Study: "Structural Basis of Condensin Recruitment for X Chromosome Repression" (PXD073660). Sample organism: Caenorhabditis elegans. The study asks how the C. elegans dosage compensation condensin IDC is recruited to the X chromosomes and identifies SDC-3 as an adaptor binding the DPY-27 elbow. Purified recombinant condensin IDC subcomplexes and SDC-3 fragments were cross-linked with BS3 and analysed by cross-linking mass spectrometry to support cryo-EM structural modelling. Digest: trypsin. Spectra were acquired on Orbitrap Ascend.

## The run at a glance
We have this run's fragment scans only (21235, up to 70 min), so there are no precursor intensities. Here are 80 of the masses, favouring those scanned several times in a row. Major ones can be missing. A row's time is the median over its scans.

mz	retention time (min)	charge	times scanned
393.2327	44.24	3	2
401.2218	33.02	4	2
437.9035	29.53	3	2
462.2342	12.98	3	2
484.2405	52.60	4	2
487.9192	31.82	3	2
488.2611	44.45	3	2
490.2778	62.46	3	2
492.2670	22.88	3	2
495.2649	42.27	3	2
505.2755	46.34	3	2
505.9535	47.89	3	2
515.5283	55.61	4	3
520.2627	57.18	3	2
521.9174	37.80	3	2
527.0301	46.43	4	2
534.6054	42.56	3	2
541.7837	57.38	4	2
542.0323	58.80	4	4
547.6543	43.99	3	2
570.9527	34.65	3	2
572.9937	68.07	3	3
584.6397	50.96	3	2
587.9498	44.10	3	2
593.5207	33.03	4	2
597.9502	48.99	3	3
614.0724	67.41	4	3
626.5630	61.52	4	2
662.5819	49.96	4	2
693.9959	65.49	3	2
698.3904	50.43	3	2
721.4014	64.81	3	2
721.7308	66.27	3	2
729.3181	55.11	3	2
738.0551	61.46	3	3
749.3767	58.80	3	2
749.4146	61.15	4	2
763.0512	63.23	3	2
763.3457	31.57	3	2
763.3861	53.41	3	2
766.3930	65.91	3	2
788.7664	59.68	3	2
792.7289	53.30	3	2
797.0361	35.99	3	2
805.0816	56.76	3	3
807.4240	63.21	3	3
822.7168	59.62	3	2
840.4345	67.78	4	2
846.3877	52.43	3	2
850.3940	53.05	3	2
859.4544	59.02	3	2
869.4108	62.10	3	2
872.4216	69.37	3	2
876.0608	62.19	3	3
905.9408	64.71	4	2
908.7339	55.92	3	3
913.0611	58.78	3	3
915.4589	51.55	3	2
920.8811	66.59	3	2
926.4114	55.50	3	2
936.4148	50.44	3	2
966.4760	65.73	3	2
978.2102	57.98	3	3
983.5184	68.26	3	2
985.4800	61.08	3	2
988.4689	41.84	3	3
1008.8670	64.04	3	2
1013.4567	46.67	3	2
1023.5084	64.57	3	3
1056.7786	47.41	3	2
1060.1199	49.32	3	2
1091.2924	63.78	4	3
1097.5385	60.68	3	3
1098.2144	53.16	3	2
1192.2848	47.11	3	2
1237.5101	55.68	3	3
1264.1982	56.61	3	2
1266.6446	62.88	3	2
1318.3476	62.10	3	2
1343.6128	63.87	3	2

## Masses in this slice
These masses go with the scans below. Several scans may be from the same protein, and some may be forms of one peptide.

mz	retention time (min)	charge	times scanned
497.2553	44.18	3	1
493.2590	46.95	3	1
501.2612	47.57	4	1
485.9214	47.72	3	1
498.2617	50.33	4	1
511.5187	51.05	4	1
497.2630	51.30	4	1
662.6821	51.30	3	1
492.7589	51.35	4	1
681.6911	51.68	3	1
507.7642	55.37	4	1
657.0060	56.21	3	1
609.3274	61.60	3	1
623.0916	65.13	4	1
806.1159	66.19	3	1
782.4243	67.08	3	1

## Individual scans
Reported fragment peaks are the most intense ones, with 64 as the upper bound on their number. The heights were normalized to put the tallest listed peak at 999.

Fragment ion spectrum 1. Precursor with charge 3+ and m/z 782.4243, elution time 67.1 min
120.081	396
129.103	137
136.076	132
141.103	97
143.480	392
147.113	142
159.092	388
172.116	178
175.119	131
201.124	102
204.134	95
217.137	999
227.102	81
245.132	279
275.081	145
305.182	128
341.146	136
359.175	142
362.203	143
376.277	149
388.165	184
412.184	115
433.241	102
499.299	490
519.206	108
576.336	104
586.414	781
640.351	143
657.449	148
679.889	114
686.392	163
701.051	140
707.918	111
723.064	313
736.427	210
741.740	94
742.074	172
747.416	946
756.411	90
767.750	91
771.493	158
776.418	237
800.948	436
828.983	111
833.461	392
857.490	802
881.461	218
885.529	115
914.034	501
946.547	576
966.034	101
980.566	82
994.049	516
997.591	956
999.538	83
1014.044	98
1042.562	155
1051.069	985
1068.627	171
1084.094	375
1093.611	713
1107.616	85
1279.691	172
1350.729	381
Call: MINC(+57.02)LLELLE(+57.02)LRVDTVAGTK, tentative, 40%; MINC(+57.02)LLELLELRVD(+57.02)TVAGTK, doubtful, 15%
Positional isomers that this scan does not fully resolve.
Fragment matches (top candidate):
120.081	396	?
129.103	137	y(1)-18
136.076	132	?
141.103	97	?
143.480	392	?
147.113	142	y(1)
159.092	388	?
172.116	178	?
175.119	131	?
201.124	102	?
204.134	95	?
217.137	999	a(2)
227.102	81	?
245.132	279	b(2)
275.081	145	?
305.182	128	y(3)
341.146	136	?
359.175	142	b(3)
362.203	143	?
376.277	149	?
388.165	184	int. INC(+57.02)
412.184	115	?
433.241	102	?
499.299	490	?
519.206	108	b(4)
576.336	104	y(6)
586.414	781	?
640.351	143	?
657.449	148	?
679.889	114	y(12)^2
686.392	163	?
701.051	140	y(18)^3
707.918	111	?
723.064	313	?
736.427	210	y(13)^2
741.740	94	?
742.074	172	?
747.416	946	?
756.411	90	?
767.750	91	?
771.493	158	?
776.418	237	parent-18^3
800.948	436	y(14)^2
828.983	111	?
833.461	392	?
857.490	802	y(15)^2
881.461	218	?
885.529	115	?
914.034	501	y(16)^2
946.547	576	?
966.034	101	?
980.566	82	?
994.049	516	y(17)^2
997.591	956	?
999.538	83	?
1014.044	98	?
1042.562	155	y(18)-17^2
1051.069	985	y(18)^2
1068.627	171	?
1084.094	375	?
1093.611	713	?
1107.616	85	y(19)^2
1279.691	172	?
1350.729	381	?

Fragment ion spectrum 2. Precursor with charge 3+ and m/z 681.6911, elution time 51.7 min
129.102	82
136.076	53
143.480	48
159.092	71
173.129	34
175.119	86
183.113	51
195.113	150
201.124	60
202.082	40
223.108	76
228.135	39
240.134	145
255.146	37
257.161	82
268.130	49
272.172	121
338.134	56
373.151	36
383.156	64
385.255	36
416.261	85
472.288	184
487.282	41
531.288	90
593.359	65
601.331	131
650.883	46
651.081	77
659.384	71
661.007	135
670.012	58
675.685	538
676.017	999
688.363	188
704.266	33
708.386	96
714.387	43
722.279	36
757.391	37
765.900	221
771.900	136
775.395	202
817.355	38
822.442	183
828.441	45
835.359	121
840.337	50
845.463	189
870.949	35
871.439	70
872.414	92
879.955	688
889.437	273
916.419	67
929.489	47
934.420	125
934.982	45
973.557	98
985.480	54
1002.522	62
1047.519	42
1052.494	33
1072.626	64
Call: (+57.02)-QVDLDDDIVKWKDIQR, leaning, 70%
Fragment matches:
129.102	82	?
136.076	53	?
143.480	48	?
159.092	71	imm(W)
173.129	34	?
175.119	86	y(1)
183.113	51	?
195.113	150	?
201.124	60	?
202.082	40	?
223.108	76	?
228.135	39	?
240.134	145	?
255.146	37	?
257.161	82	a(2)
268.130	49	b(2)-17
272.172	121	?
338.134	56	?
373.151	36	?
383.156	64	b(3)-17
385.255	36	?
416.261	85	y(3)
472.288	184	?
487.282	41	y(7)^2
531.288	90	y(4)
593.359	65	y(9)^2
601.331	131	?
650.883	46	?
651.081	77	?
659.384	71	y(5)
661.007	135	?
670.012	58	?
675.685	538	parent-18^3
676.017	999	parent-17^3
688.363	188	?
704.266	33	?
708.386	96	y(11)^2
714.387	43	?
722.279	36	?
757.391	37	y(12)-17^2
765.900	221	y(12)^2
771.900	136	?
775.395	202	?
817.355	38	?
822.442	183	y(13)^2
828.441	45	y(6)-17
835.359	121	?
840.337	50	b(7)-18
845.463	189	y(6)
870.949	35	b(14)^2
871.439	70	y(14)-17^2
872.414	92	?
879.955	688	y(14)^2
889.437	273	?
916.419	67	?
929.489	47	y(15)^2
934.420	125	?
934.982	45	?
973.557	98	y(7)
985.480	54	?
1002.522	62	?
1047.519	42	?
1052.494	33	b(9)-18
1072.626	64	y(8)

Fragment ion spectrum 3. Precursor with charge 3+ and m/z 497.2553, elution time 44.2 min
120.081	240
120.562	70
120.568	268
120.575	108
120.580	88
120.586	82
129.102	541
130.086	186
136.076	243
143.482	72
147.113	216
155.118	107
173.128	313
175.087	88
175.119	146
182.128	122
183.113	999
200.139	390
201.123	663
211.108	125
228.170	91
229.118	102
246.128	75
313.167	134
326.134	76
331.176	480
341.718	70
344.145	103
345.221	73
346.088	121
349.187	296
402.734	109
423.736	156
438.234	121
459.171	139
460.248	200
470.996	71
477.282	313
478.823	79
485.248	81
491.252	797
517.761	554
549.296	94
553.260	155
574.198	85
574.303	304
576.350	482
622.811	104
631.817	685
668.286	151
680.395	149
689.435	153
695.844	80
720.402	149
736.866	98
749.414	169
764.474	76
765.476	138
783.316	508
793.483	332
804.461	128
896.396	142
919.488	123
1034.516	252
Call: QVDLDDDIVKW(+15.99)K, fairly confident, 90%
Fragment matches:
120.081	240	?
120.562	70	?
120.568	268	?
120.575	108	?
120.580	88	?
120.586	82	?
129.102	541	y(1)-18
130.086	186	y(1)-17
136.076	243	?
143.482	72	?
147.113	216	y(1)
155.118	107	?
173.128	313	?
175.087	88	?
175.119	146	?
182.128	122	?
183.113	999	?
200.139	390	a(2)
201.123	663	int. DL-28
211.108	125	b(2)-17
228.170	91	int. VK
229.118	102	int. DL
246.128	75	?
313.167	134	?
326.134	76	b(3)-17
331.176	480	y(2)-18
341.718	70	?
344.145	103	int. DLD
345.221	73	y(5)^2
346.088	121	int. DDD
349.187	296	y(2)
402.734	109	y(6)^2
423.736	156	?
438.234	121	b(4)-18
459.171	139	int. DLDD
460.248	200	y(7)^2
470.996	71	?
477.282	313	y(3)
478.823	79	?
485.248	81	?
491.252	797	parent-18^3
517.761	554	y(8)^2
549.296	94	?
553.260	155	b(5)-18
574.198	85	?
574.303	304	y(9)^2
576.350	482	y(4)
622.811	104	y(10)-18^2
631.817	685	y(10)^2
668.286	151	b(6)-18
680.395	149	?
689.435	153	y(5)
695.844	80	?
720.402	149	?
736.866	98	?
749.414	169	?
764.474	76	?
765.476	138	?
783.316	508	b(7)-18
793.483	332	?
804.461	128	y(6)
896.396	142	b(8)-18
919.488	123	y(7)
1034.516	252	y(8)

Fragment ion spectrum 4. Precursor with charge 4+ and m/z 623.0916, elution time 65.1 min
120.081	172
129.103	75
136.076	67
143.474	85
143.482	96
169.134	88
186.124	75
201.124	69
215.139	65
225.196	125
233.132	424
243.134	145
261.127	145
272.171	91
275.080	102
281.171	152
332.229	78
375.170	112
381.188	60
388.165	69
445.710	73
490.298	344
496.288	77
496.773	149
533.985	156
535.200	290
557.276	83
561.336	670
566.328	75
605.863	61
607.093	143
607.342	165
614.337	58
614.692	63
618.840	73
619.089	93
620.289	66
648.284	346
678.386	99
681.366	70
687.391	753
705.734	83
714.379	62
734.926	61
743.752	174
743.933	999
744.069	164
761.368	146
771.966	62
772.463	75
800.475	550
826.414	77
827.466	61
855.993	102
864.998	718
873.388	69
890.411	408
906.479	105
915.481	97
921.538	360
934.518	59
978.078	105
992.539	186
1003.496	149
Call: M(+15.99)INC(+57.02)LLELLELRVDTVAGTK(+57.02)K, leaning, 70%
Fragment matches:
120.081	172	?
129.103	75	y(1)-18
136.076	67	?
143.474	85	?
143.482	96	?
169.134	88	?
186.124	75	?
201.124	69	int. TV
215.139	65	int. LE-28
225.196	125	?
233.132	424	a(2)
243.134	145	int. LE
261.127	145	b(2)
272.171	91	?
275.080	102	int. NC(+57.02)
281.171	152	y(5)^2
332.229	78	y(2)
375.170	112	b(3)
381.188	60	?
388.165	69	int. INC(+57.02)
445.710	73	?
490.298	344	y(4)
496.288	77	y(13)^3
496.773	149	?
533.985	156	y(14)^3
535.200	290	b(4)
557.276	83	?
561.336	670	y(5)
566.328	75	y(10)^2
605.863	61	?
607.093	143	parent-64^4
607.342	165	parent-64^4 13C
614.337	58	?
614.692	63	y(16)^3
618.840	73	parent-17^4
619.089	93	parent-17^4 13C
620.289	66	a(5)
648.284	346	b(5)
678.386	99	y(12)-18^2
681.366	70	?
687.391	753	y(12)^2
705.734	83	y(18)^3
714.379	62	?
734.926	61	y(13)-18^2
743.752	174	y(19)^3
743.933	999	y(13)^2
744.069	164	?
761.368	146	b(6)
771.966	62	?
772.463	75	?
800.475	550	y(14)^2
826.414	77	b(7)-64
827.466	61	?
855.993	102	y(15)-18^2
864.998	718	y(15)^2
873.388	69	b(7)-17
890.411	408	b(7)
906.479	105	b(15)-18^2
915.481	97	b(15)^2
921.538	360	y(16)^2
934.518	59	?
978.078	105	y(17)^2
992.539	186	?
1003.496	149	b(8)

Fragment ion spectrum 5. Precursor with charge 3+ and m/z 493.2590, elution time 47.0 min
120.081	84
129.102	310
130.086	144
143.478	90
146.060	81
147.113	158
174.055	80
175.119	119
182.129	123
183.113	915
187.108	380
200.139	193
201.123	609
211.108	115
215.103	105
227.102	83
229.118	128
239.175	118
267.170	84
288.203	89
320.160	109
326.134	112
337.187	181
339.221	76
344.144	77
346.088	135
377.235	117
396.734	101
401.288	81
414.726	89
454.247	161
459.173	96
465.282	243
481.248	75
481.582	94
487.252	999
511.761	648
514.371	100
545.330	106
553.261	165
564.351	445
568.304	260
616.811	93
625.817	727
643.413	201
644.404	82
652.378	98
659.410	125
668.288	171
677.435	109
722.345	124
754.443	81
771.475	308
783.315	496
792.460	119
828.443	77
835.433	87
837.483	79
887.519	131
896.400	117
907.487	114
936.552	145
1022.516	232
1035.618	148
Against scan 3, this peptide measures about 11.99 Da lighter. Shared peaks include scan 3's y(1). Moved by the same mass, divided by the ion's charge: scan 3's y(3) to 465.282, y(4) to 564.351, y(5) to 677.435, y(5)^2 to 339.221, y(6) to 792.460.
Call: QVDLDDDIVKW(+3.99)K, fairly confident, 90%
Fragment matches:
120.081	84	?
129.102	310	y(1)-18
130.086	144	y(1)-17
143.478	90	?
146.060	81	?
147.113	158	y(1)
174.055	80	?
175.119	119	?
182.129	123	?
183.113	915	?
187.108	380	int. VD-28
200.139	193	a(2)
201.123	609	int. DL-28
211.108	115	b(2)-17
215.103	105	int. VD
227.102	83	?
229.118	128	int. DL
239.175	118	?
267.170	84	?
288.203	89	?
320.160	109	y(2)-17
326.134	112	b(3)-17
337.187	181	y(2)
339.221	76	y(5)^2
344.144	77	int. DLD
346.088	135	int. DDD
377.235	117	?
396.734	101	y(6)^2
401.288	81	?
414.726	89	?
454.247	161	y(7)^2
459.173	96	int. DLDD
465.282	243	y(3)
481.248	75	?
481.582	94	?
487.252	999	parent-18^3
511.761	648	y(8)^2
514.371	100	?
545.330	106	?
553.261	165	b(5)-18
564.351	445	y(4)
568.304	260	y(9)^2
616.811	93	y(10)-18^2
625.817	727	y(10)^2
643.413	201	?
644.404	82	?
652.378	98	?
659.410	125	?
668.288	171	b(6)-18
677.435	109	y(5)
722.345	124	?
754.443	81	?
771.475	308	?
783.315	496	b(7)-18
792.460	119	y(6)
828.443	77	?
835.433	87	?
837.483	79	?
887.519	131	?
896.400	117	b(8)-18
907.487	114	y(7)
936.552	145	?
1022.516	232	y(8)
1035.618	148	?

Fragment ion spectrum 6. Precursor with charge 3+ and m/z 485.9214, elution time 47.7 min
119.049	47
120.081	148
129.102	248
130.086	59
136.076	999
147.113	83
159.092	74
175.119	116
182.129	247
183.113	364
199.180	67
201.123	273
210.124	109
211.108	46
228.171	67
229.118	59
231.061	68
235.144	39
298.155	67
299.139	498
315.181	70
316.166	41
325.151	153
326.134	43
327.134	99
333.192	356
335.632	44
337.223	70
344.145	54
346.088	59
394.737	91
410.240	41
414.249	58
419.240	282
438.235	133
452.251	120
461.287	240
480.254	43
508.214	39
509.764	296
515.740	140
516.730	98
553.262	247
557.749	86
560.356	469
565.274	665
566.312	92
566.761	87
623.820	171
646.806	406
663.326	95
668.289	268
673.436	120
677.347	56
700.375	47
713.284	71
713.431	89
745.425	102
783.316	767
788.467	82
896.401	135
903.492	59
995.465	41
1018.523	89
Call: QVD(-18.01)LDDDIVKWK, leaning, 80%
Fragment matches:
119.049	47	?
120.081	148	?
129.102	248	y(1)-18
130.086	59	y(1)-17
136.076	999	?
147.113	83	y(1)
159.092	74	imm(W)
175.119	116	?
182.129	247	?
183.113	364	?
199.180	67	?
201.123	273	int. LD-28
210.124	109	b(2)-18
211.108	46	b(2)-17
228.171	67	int. VK
229.118	59	int. LD
231.061	68	int. DD
235.144	39	?
298.155	67	?
299.139	498	?
315.181	70	y(2)-18
316.166	41	y(2)-17
325.151	153	b(3)
326.134	43	int. D(-18.01)LD
327.134	99	?
333.192	356	y(2)
335.632	44	?
337.223	70	y(5)^2
344.145	54	int. LDD
346.088	59	int. DDD
394.737	91	y(6)^2
410.240	41	a(4)
414.249	58	int. VKW
419.240	282	?
438.235	133	b(4)
452.251	120	y(7)^2
461.287	240	y(3)
480.254	43	?
508.214	39	?
509.764	296	y(8)^2
515.740	140	?
516.730	98	?
553.262	247	b(5)
557.749	86	?
560.356	469	y(4)
565.274	665	?
566.312	92	?
566.761	87	?
623.820	171	?
646.806	406	b(11)-17^2
663.326	95	?
668.289	268	b(6)
673.436	120	y(5)
677.347	56	?
700.375	47	?
713.284	71	?
713.431	89	?
745.425	102	?
783.316	767	b(7)
788.467	82	y(6)
896.401	135	b(8)
903.492	59	y(7)
995.465	41	b(9)
1018.523	89	y(8)

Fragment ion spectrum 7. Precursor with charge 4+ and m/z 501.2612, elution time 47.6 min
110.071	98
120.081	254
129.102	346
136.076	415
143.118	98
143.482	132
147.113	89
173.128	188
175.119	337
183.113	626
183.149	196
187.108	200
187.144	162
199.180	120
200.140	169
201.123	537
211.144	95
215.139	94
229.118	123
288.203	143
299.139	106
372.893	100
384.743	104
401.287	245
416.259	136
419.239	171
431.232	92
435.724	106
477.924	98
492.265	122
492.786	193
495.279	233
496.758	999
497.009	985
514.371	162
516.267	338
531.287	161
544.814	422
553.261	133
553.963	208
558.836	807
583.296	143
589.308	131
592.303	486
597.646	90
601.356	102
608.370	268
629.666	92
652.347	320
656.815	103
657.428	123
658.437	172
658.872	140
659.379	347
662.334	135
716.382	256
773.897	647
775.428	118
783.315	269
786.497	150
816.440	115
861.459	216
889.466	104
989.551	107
Relative to scan 3, the neutral mass is about 512.27 Da heavier. Shifted by that mass, divided by the ion's charge: that scan's y(1) to 659.379 (y(5) here), y(2) to 861.459 (y(6) here), y(3) to 989.551 (y(7) here), y(5)^2 to 601.356 (y(9)^2 here), y(6)^2 to 658.872 (y(10)^2 here).
Call: QVDLDDDIVKW(+15.99)KDIQR, fairly confident, 90%
Fragment matches:
110.071	98	?
120.081	254	?
129.102	346	?
136.076	415	?
143.118	98	?
143.482	132	?
147.113	89	?
173.128	188	?
175.119	337	y(1)
183.113	626	?
183.149	196	?
187.108	200	?
187.144	162	?
199.180	120	?
200.140	169	a(2)
201.123	537	int. DL-28
211.144	95	?
215.139	94	?
229.118	123	int. DL
288.203	143	?
299.139	106	?
372.893	100	?
384.743	104	?
401.287	245	?
416.259	136	y(3)
419.239	171	?
431.232	92	y(6)^2
435.724	106	?
477.924	98	y(11)^3
492.265	122	?
492.786	193	?
495.279	233	y(7)^2
496.758	999	parent-18^4
497.009	985	parent-17^4
514.371	162	?
516.267	338	y(12)^3
531.287	161	y(4)
544.814	422	y(8)^2
553.261	133	b(5)-18
553.963	208	y(13)^3
558.836	807	?
583.296	143	?
589.308	131	?
592.303	486	y(14)^3
597.646	90	?
601.356	102	y(9)^2
608.370	268	?
629.666	92	?
652.347	320	?
656.815	103	?
657.428	123	?
658.437	172	?
658.872	140	y(10)^2
659.379	347	y(5)
662.334	135	?
716.382	256	y(11)^2
773.897	647	y(12)^2
775.428	118	?
783.315	269	b(7)-18
786.497	150	?
816.440	115	?
861.459	216	y(6)
889.466	104	?
989.551	107	y(7)

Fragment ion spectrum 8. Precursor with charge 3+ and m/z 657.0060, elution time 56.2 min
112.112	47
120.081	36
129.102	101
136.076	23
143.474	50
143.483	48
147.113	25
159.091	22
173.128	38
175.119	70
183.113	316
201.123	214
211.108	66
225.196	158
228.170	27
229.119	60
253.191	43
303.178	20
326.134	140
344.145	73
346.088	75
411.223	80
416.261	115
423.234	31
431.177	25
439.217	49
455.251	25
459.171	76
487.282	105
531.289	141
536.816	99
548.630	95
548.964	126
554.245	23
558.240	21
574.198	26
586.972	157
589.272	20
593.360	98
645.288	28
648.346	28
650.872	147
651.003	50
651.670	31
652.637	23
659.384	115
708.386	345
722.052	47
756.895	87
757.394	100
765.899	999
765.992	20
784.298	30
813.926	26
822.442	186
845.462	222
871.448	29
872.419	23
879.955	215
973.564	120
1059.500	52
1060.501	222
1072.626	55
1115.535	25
Against scan 7, the neutral mass is about 33.02 Da lighter. Shared peaks include that scan's y(1), y(3), y(4) and y(5).
Call: (-17.03)-QVDLDDDIVKWKDIQR, confident, 99%
Fragment matches:
112.112	47	?
120.081	36	?
129.102	101	?
136.076	23	?
143.474	50	?
143.483	48	?
147.113	25	?
159.091	22	imm(W)
173.128	38	?
175.119	70	y(1)
183.113	316	a(2)
201.123	214	int. DL-28
211.108	66	b(2)
225.196	158	?
228.170	27	int. VK
229.119	60	int. DL
253.191	43	?
303.178	20	y(2)
326.134	140	b(3)
344.145	73	int. DLD
346.088	75	int. DDD
411.223	80	a(4)
416.261	115	y(3)
423.234	31	y(6)^2
431.177	25	?
439.217	49	b(4)
455.251	25	?
459.171	76	int. DLDD
487.282	105	y(7)^2
531.289	141	y(4)
536.816	99	y(8)^2
548.630	95	y(13)^3
548.964	126	y(13)^3 13C
554.245	23	b(5)
558.240	21	?
574.198	26	?
586.972	157	y(14)^3
589.272	20	?
593.360	98	y(9)^2
645.288	28	?
648.346	28	?
650.872	147	y(10)^2
651.003	50	parent-18^3
651.670	31	?
652.637	23	?
659.384	115	y(5)
708.386	345	y(11)^2
722.052	47	?
756.895	87	y(12)-18^2
757.394	100	y(12)-18^2 13C
765.899	999	y(12)^2
765.992	20	?
784.298	30	b(7)
813.926	26	y(13)-17^2
822.442	186	y(13)^2
845.462	222	y(6)
871.448	29	y(14)-17^2
872.419	23	?
879.955	215	y(14)^2
973.564	120	y(7)
1059.500	52	?
1060.501	222	?
1072.626	55	y(8)
1115.535	25	?

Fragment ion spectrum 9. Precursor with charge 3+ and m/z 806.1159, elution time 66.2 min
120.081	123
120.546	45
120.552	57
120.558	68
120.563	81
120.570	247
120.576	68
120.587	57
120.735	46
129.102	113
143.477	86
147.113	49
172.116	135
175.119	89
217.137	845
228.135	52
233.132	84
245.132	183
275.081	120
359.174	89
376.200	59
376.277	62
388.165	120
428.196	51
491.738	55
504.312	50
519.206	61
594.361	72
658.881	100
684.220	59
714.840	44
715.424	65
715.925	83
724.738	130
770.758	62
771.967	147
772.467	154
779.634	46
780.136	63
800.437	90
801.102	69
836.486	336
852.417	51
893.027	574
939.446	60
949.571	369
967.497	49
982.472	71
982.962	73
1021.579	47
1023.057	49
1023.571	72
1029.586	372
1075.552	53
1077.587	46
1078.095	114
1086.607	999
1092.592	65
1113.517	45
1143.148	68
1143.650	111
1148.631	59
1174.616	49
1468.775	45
Call: MINC(+57.02)LLELLELRVDTVAGTKK, confident, 99%
Fragment matches:
120.081	123	?
120.546	45	?
120.552	57	?
120.558	68	?
120.563	81	?
120.570	247	?
120.576	68	?
120.587	57	?
120.735	46	?
129.102	113	y(1)-18
143.477	86	?
147.113	49	y(1)
172.116	135	?
175.119	89	?
217.137	845	a(2)
228.135	52	int. IN
233.132	84	?
245.132	183	b(2)
275.081	120	int. NC(+57.02)
359.174	89	b(3)
376.200	59	?
376.277	62	?
388.165	120	int. INC(+57.02)
428.196	51	?
491.738	55	?
504.312	50	y(5)
519.206	61	b(4)
594.361	72	y(11)^2
658.881	100	y(12)^2
684.220	59	?
714.840	44	?
715.424	65	y(13)^2
715.925	83	y(13)^2 13C
724.738	130	y(19)^3
770.758	62	?
771.967	147	y(14)^2
772.467	154	y(14)^2 13C
779.634	46	?
780.136	63	?
800.437	90	parent-17^3
801.102	69	?
836.486	336	y(15)^2
852.417	51	?
893.027	574	y(16)^2
939.446	60	?
949.571	369	y(17)^2
967.497	49	?
982.472	71	?
982.962	73	?
1021.579	47	?
1023.057	49	?
1023.571	72	?
1029.586	372	y(18)^2
1075.552	53	?
1077.587	46	?
1078.095	114	y(19)-17^2
1086.607	999	y(19)^2
1092.592	65	?
1113.517	45	?
1143.148	68	y(20)^2
1143.650	111	y(20)^2 13C
1148.631	59	?
1174.616	49	?
1468.775	45	?

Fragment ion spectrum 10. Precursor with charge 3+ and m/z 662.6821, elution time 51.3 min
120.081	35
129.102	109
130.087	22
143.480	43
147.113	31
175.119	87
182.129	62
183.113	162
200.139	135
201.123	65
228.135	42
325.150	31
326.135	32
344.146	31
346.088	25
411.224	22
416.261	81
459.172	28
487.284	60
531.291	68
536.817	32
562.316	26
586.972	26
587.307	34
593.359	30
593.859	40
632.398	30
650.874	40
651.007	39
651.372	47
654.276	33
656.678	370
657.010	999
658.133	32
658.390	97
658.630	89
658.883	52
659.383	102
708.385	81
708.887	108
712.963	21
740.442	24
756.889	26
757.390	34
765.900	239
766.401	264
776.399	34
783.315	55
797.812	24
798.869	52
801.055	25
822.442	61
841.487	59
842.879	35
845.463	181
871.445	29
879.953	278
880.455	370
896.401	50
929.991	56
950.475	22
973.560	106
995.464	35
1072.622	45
Compared with scan 7, this peptide measures about 15.99 Da lighter. The peaks in common include scan 7's y(1), y(3), y(4) and y(5). Moved by the same mass, divided by the ion's charge: that scan's y(6) to 845.463, y(7) to 973.560, y(7)^2 to 487.284, y(8)^2 to 536.817, y(9)^2 to 593.359.
Call: QVDLDDDIVKWKDIQR, confident, 99%
Fragment matches:
120.081	35	?
129.102	109	?
130.087	22	?
143.480	43	?
147.113	31	?
175.119	87	y(1)
182.129	62	?
183.113	162	?
200.139	135	a(2)
201.123	65	?
228.135	42	b(2)
325.150	31	b(3)-18
326.135	32	b(3)-17
344.146	31	int. DLD
346.088	25	int. DDD
411.224	22	?
416.261	81	y(3)
459.172	28	int. DLDD
487.284	60	y(7)^2
531.291	68	y(4)
536.817	32	y(8)^2
562.316	26	?
586.972	26	y(14)^3
587.307	34	y(14)^3 13C
593.359	30	y(9)^2
593.859	40	y(9)^2 13C
632.398	30	?
650.874	40	y(10)^2
651.007	39	?
651.372	47	y(10)^2 13C
654.276	33	?
656.678	370	parent-18^3
657.010	999	parent-17^3
658.133	32	?
658.390	97	?
658.630	89	?
658.883	52	?
659.383	102	y(5)
708.385	81	y(11)^2
708.887	108	y(11)^2 13C
712.963	21	?
740.442	24	?
756.889	26	y(12)-18^2
757.390	34	y(12)-17^2
765.900	239	y(12)^2
766.401	264	y(12)^2 13C
776.399	34	?
783.315	55	b(7)-18
797.812	24	?
798.869	52	?
801.055	25	?
822.442	61	y(13)^2
841.487	59	?
842.879	35	?
845.463	181	y(6)
871.445	29	y(14)-17^2
879.953	278	y(14)^2
880.455	370	y(14)^2 13C
896.401	50	b(8)-18
929.991	56	?
950.475	22	?
973.560	106	y(7)
995.464	35	b(9)-18
1072.622	45	y(8)

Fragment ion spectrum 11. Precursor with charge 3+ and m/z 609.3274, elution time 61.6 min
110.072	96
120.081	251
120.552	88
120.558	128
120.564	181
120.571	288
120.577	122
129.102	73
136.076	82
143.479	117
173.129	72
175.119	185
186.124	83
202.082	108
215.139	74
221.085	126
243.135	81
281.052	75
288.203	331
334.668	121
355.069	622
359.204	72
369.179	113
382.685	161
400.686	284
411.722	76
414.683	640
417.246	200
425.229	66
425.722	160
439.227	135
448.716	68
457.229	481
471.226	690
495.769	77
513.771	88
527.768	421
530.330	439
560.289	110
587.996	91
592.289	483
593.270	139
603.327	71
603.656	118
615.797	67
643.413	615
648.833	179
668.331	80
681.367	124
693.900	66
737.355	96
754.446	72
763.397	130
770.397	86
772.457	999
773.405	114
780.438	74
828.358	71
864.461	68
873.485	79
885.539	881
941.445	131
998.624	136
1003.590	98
Call: HRM(+15.99)INC(+57.02)LLELLELR, fairly confident, 90%
Fragment matches:
110.072	96	imm(H)
120.081	251	?
120.552	88	?
120.558	128	?
120.564	181	?
120.571	288	?
120.577	122	?
129.102	73	?
136.076	82	?
143.479	117	?
173.129	72	?
175.119	185	y(1)
186.124	83	?
202.082	108	?
215.139	74	int. LE-28
221.085	126	?
243.135	81	int. LE
281.052	75	?
288.203	331	y(2)
334.668	121	b(5)^2
355.069	622	?
359.204	72	?
369.179	113	?
382.685	161	?
400.686	284	?
411.722	76	?
414.683	640	b(6)^2
417.246	200	y(3)
425.229	66	?
425.722	160	?
439.227	135	?
448.716	68	?
457.229	481	?
471.226	690	b(7)^2
495.769	77	?
513.771	88	?
527.768	421	b(8)^2
530.330	439	y(4)
560.289	110	?
587.996	91	parent-64^3
592.289	483	b(9)^2
593.270	139	?
603.327	71	parent-18^3
603.656	118	parent-17^3
615.797	67	?
643.413	615	y(5)
648.833	179	b(10)^2
668.331	80	b(5)
681.367	124	?
693.900	66	?
737.355	96	?
754.446	72	y(6)-18
763.397	130	?
770.397	86	?
772.457	999	y(6)
773.405	114	?
780.438	74	?
828.358	71	b(6)
864.461	68	?
873.485	79	?
885.539	881	y(7)
941.445	131	b(7)
998.624	136	y(8)
1003.590	98	?

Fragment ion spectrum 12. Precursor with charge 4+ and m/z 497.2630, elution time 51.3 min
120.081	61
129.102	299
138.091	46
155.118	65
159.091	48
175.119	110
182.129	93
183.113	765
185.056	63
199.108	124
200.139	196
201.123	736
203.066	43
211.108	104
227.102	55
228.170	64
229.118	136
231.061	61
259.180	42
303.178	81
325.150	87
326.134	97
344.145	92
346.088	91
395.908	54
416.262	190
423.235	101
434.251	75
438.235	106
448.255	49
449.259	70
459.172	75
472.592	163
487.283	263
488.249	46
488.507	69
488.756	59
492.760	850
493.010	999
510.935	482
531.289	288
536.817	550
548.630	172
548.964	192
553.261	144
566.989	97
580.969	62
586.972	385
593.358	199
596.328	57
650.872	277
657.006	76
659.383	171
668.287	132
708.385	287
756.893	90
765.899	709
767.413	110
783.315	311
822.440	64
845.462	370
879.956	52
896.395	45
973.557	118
The same neutral mass as scan 10, at another charge and at about the same time. The peaks in common include scan 10's y(8)^2, y(9)^2, y(10)^2, y(11)^2, y(12)^2, y(13)^2, y(14)^2 and y(14)^3.
Call: QVDLDDDIVKWKDIQR, confident, 99%
Fragment matches:
120.081	61	?
129.102	299	?
138.091	46	?
155.118	65	?
159.091	48	imm(W)
175.119	110	y(1)
182.129	93	?
183.113	765	?
185.056	63	?
199.108	124	?
200.139	196	a(2)
201.123	736	int. DL-28
203.066	43	int. DD-28
211.108	104	b(2)-17
227.102	55	?
228.170	64	int. VK
229.118	136	int. DL
231.061	61	int. DD
259.180	42	?
303.178	81	y(2)
325.150	87	b(3)-18
326.134	97	b(3)-17
344.145	92	int. DLD
346.088	91	int. DDD
395.908	54	y(9)^3
416.262	190	y(3)
423.235	101	y(6)^2
434.251	75	y(10)^3
438.235	106	b(4)-18
448.255	49	?
449.259	70	?
459.172	75	int. DLDD
472.592	163	y(11)^3
487.283	263	y(7)^2
488.249	46	?
488.507	69	?
488.756	59	?
492.760	850	parent-18^4
493.010	999	parent-17^4
510.935	482	y(12)^3
531.289	288	y(4)
536.817	550	y(8)^2
548.630	172	y(13)^3
548.964	192	y(13)^3 13C
553.261	144	b(5)-18
566.989	97	?
580.969	62	?
586.972	385	y(14)^3
593.358	199	y(9)^2
596.328	57	?
650.872	277	y(10)^2
657.006	76	?
659.383	171	y(5)
668.287	132	b(6)-18
708.385	287	y(11)^2
756.893	90	y(12)-18^2
765.899	709	y(12)^2
767.413	110	?
783.315	311	b(7)-18
822.440	64	y(13)^2
845.462	370	y(6)
879.956	52	y(14)^2
896.395	45	b(8)-18
973.557	118	y(7)

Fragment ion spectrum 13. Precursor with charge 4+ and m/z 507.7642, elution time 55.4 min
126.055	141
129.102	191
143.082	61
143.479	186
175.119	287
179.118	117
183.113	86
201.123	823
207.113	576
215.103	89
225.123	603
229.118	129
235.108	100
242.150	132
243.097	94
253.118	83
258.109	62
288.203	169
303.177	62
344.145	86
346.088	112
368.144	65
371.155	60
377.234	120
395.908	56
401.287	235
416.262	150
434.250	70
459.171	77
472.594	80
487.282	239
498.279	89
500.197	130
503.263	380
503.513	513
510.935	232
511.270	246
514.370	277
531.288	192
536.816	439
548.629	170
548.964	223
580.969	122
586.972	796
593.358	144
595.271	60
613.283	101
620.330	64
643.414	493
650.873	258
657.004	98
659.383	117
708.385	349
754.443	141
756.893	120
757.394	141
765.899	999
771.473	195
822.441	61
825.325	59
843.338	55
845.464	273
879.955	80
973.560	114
Compared with scan 10, the neutral mass is about 42.00 Da heavier. The peaks in common include that scan's y(8)^2, y(9)^2, y(10)^2, y(11)^2, y(12)^2, y(13)^2, y(14)^2 and y(14)^3.
Call: (+42.01)-QVDLDDDIVKWKDIQR, tentative, 55%
Fragment matches:
126.055	141	?
129.102	191	?
143.082	61	a(1)
143.479	186	?
175.119	287	y(1)
179.118	117	?
183.113	86	?
201.123	823	int. DL-28
207.113	576	?
215.103	89	int. VD
225.123	603	?
229.118	129	int. DL
235.108	100	?
242.150	132	a(2)
243.097	94	?
253.118	83	b(2)-17
258.109	62	?
288.203	169	?
303.177	62	y(2)
344.145	86	int. DLD
346.088	112	int. DDD
368.144	65	b(3)-17
371.155	60	?
377.234	120	?
395.908	56	y(9)^3
401.287	235	?
416.262	150	y(3)
434.250	70	y(10)^3
459.171	77	int. DLDD
472.594	80	y(11)^3
487.282	239	y(7)^2
498.279	89	?
500.197	130	?
503.263	380	parent-18^4
503.513	513	parent-17^4
510.935	232	y(12)^3
511.270	246	y(12)^3 13C
514.370	277	?
531.288	192	y(4)
536.816	439	y(8)^2
548.629	170	y(13)^3
548.964	223	y(13)^3 13C
580.969	122	?
586.972	796	y(14)^3
593.358	144	y(9)^2
595.271	60	b(5)-18
613.283	101	b(5)
620.330	64	?
643.414	493	?
650.873	258	y(10)^2
657.004	98	?
659.383	117	y(5)
708.385	349	y(11)^2
754.443	141	?
756.893	120	y(12)-18^2
757.394	141	y(12)-18^2 13C
765.899	999	y(12)^2
771.473	195	?
822.441	61	y(13)^2
825.325	59	b(7)-18
843.338	55	b(7)
845.464	273	y(6)
879.955	80	y(14)^2
973.560	114	y(7)

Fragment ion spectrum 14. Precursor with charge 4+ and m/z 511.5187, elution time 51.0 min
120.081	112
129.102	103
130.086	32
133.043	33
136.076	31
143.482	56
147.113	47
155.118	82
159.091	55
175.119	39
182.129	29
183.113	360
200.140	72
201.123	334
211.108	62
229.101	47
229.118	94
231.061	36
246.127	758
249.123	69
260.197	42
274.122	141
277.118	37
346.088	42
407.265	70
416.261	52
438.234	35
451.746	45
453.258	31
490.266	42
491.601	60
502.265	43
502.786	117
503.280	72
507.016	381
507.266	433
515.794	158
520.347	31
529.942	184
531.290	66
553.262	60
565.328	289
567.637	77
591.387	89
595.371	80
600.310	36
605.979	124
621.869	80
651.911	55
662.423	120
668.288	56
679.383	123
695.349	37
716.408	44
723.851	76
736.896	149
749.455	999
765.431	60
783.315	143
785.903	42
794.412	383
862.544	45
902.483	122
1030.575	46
Compared with scan 10, this peptide measures about 57.02 Da heavier. The peaks in common include scan 10's y(1), y(3) and y(4). Shifted by that mass, divided by the ion's charge: that scan's y(5) to 716.408, y(6) to 902.483, y(7) to 1030.575, y(7)^2 to 515.794, y(8)^2 to 565.328.
Call: QVDLDDDIVKWK(+57.02)DIQR, leaning, 75%
Fragment matches:
120.081	112	?
129.102	103	?
130.086	32	?
133.043	33	?
136.076	31	?
143.482	56	?
147.113	47	?
155.118	82	?
159.091	55	imm(W)
175.119	39	y(1)
182.129	29	?
183.113	360	?
200.140	72	a(2)
201.123	334	int. DL-28
211.108	62	b(2)-17
229.101	47	?
229.118	94	int. DL
231.061	36	int. DD
246.127	758	?
249.123	69	?
260.197	42	?
274.122	141	?
277.118	37	?
346.088	42	int. DDD
407.265	70	?
416.261	52	y(3)
438.234	35	b(4)-18
451.746	45	y(6)^2
453.258	31	y(10)^3
490.266	42	?
491.601	60	y(11)^3
502.265	43	?
502.786	117	?
503.280	72	?
507.016	381	parent-18^4
507.266	433	parent-17^4
515.794	158	y(7)^2
520.347	31	?
529.942	184	y(12)^3
531.290	66	y(4)
553.262	60	b(5)-18
565.328	289	y(8)^2
567.637	77	y(13)^3
591.387	89	?
595.371	80	?
600.310	36	int. WK(+57.02)DI
605.979	124	y(14)^3
621.869	80	y(9)^2
651.911	55	?
662.423	120	?
668.288	56	b(6)-18
679.383	123	y(10)^2
695.349	37	?
716.408	44	y(5)
723.851	76	?
736.896	149	y(11)^2
749.455	999	?
765.431	60	?
783.315	143	b(7)-18
785.903	42	y(12)-17^2
794.412	383	y(12)^2
862.544	45	?
902.483	122	y(6)
1030.575	46	y(7)

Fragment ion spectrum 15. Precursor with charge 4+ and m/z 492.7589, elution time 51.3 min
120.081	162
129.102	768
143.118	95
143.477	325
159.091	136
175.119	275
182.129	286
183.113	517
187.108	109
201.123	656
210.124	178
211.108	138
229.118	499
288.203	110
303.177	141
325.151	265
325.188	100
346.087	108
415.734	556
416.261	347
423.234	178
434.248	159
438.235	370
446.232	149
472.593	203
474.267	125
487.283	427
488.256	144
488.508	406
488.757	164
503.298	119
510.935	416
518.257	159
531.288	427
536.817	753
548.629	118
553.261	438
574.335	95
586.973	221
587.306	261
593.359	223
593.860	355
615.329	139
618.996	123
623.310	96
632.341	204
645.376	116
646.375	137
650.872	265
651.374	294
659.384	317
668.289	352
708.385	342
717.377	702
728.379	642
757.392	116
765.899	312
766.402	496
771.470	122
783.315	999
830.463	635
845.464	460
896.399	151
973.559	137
Against scan 12, this peptide measures about 18.02 Da lighter. Shared peaks include that scan's y(9)^2, y(10)^2, y(10)^3, y(11)^2, y(11)^3, y(12)^2, y(12)^3 and y(13)^3.
Call: QVD(-18.01)LDDDIVKWKDIQR, leaning, 75%; QVDLD(-18.01)DDIVKWKDIQR, doubtful, 10%
Positional isomers that this scan does not fully resolve.
Fragment matches (top candidate):
120.081	162	?
129.102	768	?
143.118	95	?
143.477	325	?
159.091	136	imm(W)
175.119	275	y(1)
182.129	286	?
183.113	517	?
187.108	109	?
201.123	656	int. LD-28
210.124	178	b(2)-18
211.108	138	b(2)-17
229.118	499	int. LD
288.203	110	?
303.177	141	y(2)
325.151	265	b(3)
325.188	100	y(7)^3
346.087	108	int. DDD
415.734	556	?
416.261	347	y(3)
423.234	178	y(6)^2
434.248	159	y(10)^3
438.235	370	b(4)
446.232	149	?
472.593	203	y(11)^3
474.267	125	?
487.283	427	y(7)^2
488.256	144	parent-18^4
488.508	406	parent-17^4
488.757	164	parent-17^4 13C
503.298	119	?
510.935	416	y(12)^3
518.257	159	b(13)^3
531.288	427	y(4)
536.817	753	y(8)^2
548.629	118	y(13)^3
553.261	438	b(5)
574.335	95	?
586.973	221	?
587.306	261	?
593.359	223	y(9)^2
593.860	355	?
615.329	139	?
618.996	123	?
623.310	96	?
632.341	204	?
645.376	116	?
646.375	137	?
650.872	265	y(10)^2
651.374	294	y(10)^2 13C
659.384	317	y(5)
668.289	352	b(6)
708.385	342	y(11)^2
717.377	702	?
728.379	642	?
757.392	116	y(12)-17^2
765.899	312	y(12)^2
766.402	496	y(12)^2 13C
771.470	122	?
783.315	999	b(7)
830.463	635	?
845.464	460	y(6)
896.399	151	b(8)
973.559	137	y(7)

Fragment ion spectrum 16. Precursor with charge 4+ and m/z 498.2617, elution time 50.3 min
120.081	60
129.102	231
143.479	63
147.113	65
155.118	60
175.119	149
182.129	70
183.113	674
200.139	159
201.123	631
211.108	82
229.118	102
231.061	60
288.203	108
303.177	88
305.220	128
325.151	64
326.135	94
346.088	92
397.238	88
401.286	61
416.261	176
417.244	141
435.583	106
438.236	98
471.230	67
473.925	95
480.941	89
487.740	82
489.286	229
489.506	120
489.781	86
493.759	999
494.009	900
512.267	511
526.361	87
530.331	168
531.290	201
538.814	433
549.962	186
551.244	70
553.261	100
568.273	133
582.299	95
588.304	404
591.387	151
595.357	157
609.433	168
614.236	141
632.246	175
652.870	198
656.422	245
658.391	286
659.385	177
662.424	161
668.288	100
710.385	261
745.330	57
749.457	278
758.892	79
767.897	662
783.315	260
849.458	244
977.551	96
Relative to scan 10, this peptide measures about 3.99 Da heavier. Recurring here: scan 10's y(1), y(3), y(4) and y(5). Shifted by that mass, divided by the ion's charge: scan 10's y(6) to 849.458, y(7) to 977.551, y(7)^2 to 489.286, y(8)^2 to 538.814, y(9)^2 to 595.357.
Call: QVDLDDDIVKW(+3.99)KDIQR, fairly confident, 90%
Fragment matches:
120.081	60	?
129.102	231	?
143.479	63	?
147.113	65	?
155.118	60	?
175.119	149	y(1)
182.129	70	?
183.113	674	?
200.139	159	a(2)
201.123	631	int. DL-28
211.108	82	b(2)-17
229.118	102	int. DL
231.061	60	int. DD
288.203	108	?
303.177	88	y(2)
305.220	128	?
325.151	64	b(3)-18
326.135	94	b(3)-17
346.088	92	int. DDD
397.238	88	y(9)^3
401.286	61	?
416.261	176	y(3)
417.244	141	?
435.583	106	y(10)^3
438.236	98	b(4)-18
471.230	67	?
473.925	95	y(11)^3
480.941	89	?
487.740	82	?
489.286	229	y(7)^2
489.506	120	?
489.781	86	?
493.759	999	parent-18^4
494.009	900	parent-17^4
512.267	511	y(12)^3
526.361	87	?
530.331	168	?
531.290	201	y(4)
538.814	433	y(8)^2
549.962	186	y(13)^3
551.244	70	?
553.261	100	b(5)-18
568.273	133	?
582.299	95	?
588.304	404	y(14)^3
591.387	151	?
595.357	157	y(9)^2
609.433	168	?
614.236	141	?
632.246	175	?
652.870	198	y(10)^2
656.422	245	?
658.391	286	?
659.385	177	y(5)
662.424	161	?
668.288	100	b(6)-18
710.385	261	y(11)^2
745.330	57	?
749.457	278	?
758.892	79	y(12)-18^2
767.897	662	y(12)^2
783.315	260	b(7)-18
849.458	244	y(6)
977.551	96	y(7)

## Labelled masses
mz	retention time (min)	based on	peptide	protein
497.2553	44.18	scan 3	QVDLDDDIVKW(+15.99)K	dpy-28
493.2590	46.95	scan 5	QVDLDDDIVKW(+3.99)K	dpy-28
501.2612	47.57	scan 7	QVDLDDDIVKW(+15.99)KDIQR	dpy-28
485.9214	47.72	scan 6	QVD(-18.01)LDDDIVKWK (uncertain)	dpy-28, if the peptide is right
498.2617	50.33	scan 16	QVDLDDDIVKW(+3.99)KDIQR	dpy-28
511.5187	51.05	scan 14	QVDLDDDIVKWK(+57.02)DIQR (uncertain)	dpy-28, if the peptide is right
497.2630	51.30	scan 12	QVDLDDDIVKWKDIQR	dpy-28
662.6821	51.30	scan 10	QVDLDDDIVKWKDIQR	dpy-28
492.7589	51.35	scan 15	QVD(-18.01)LDDDIVKWKDIQR (site uncertain)	dpy-28
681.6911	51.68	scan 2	(+57.02)-QVDLDDDIVKWKDIQR (uncertain)	dpy-28, if the peptide is right
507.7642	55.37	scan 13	(+42.01)-QVDLDDDIVKWKDIQR (uncertain)	dpy-28, if the peptide is right
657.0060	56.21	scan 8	(-17.03)-QVDLDDDIVKWKDIQR	dpy-28
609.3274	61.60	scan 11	HRM(+15.99)INC(+57.02)LLELLELR	dpy-28
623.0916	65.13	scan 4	M(+15.99)INC(+57.02)LLELLELRVDTVAGTK(+57.02)K (uncertain)	dpy-28, if the peptide is right
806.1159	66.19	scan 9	MINC(+57.02)LLELLELRVDTVAGTKK	dpy-28
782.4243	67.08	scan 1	MINC(+57.02)LLELLE(+57.02)LRVDTVAGTK (only a guess)	dpy-28, if the peptide is right

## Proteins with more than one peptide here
- Scans 3, 5, 7, 8, 9, 10, 11, 12, 15 and 16: 4 peptides of Condensin complex subunit 1 (dpy-28, Q9U2M1). These scans cover residues 190-228 of its 1499 residues. Scans 1, 2, 4, 6, 13 and 14 may belong here too.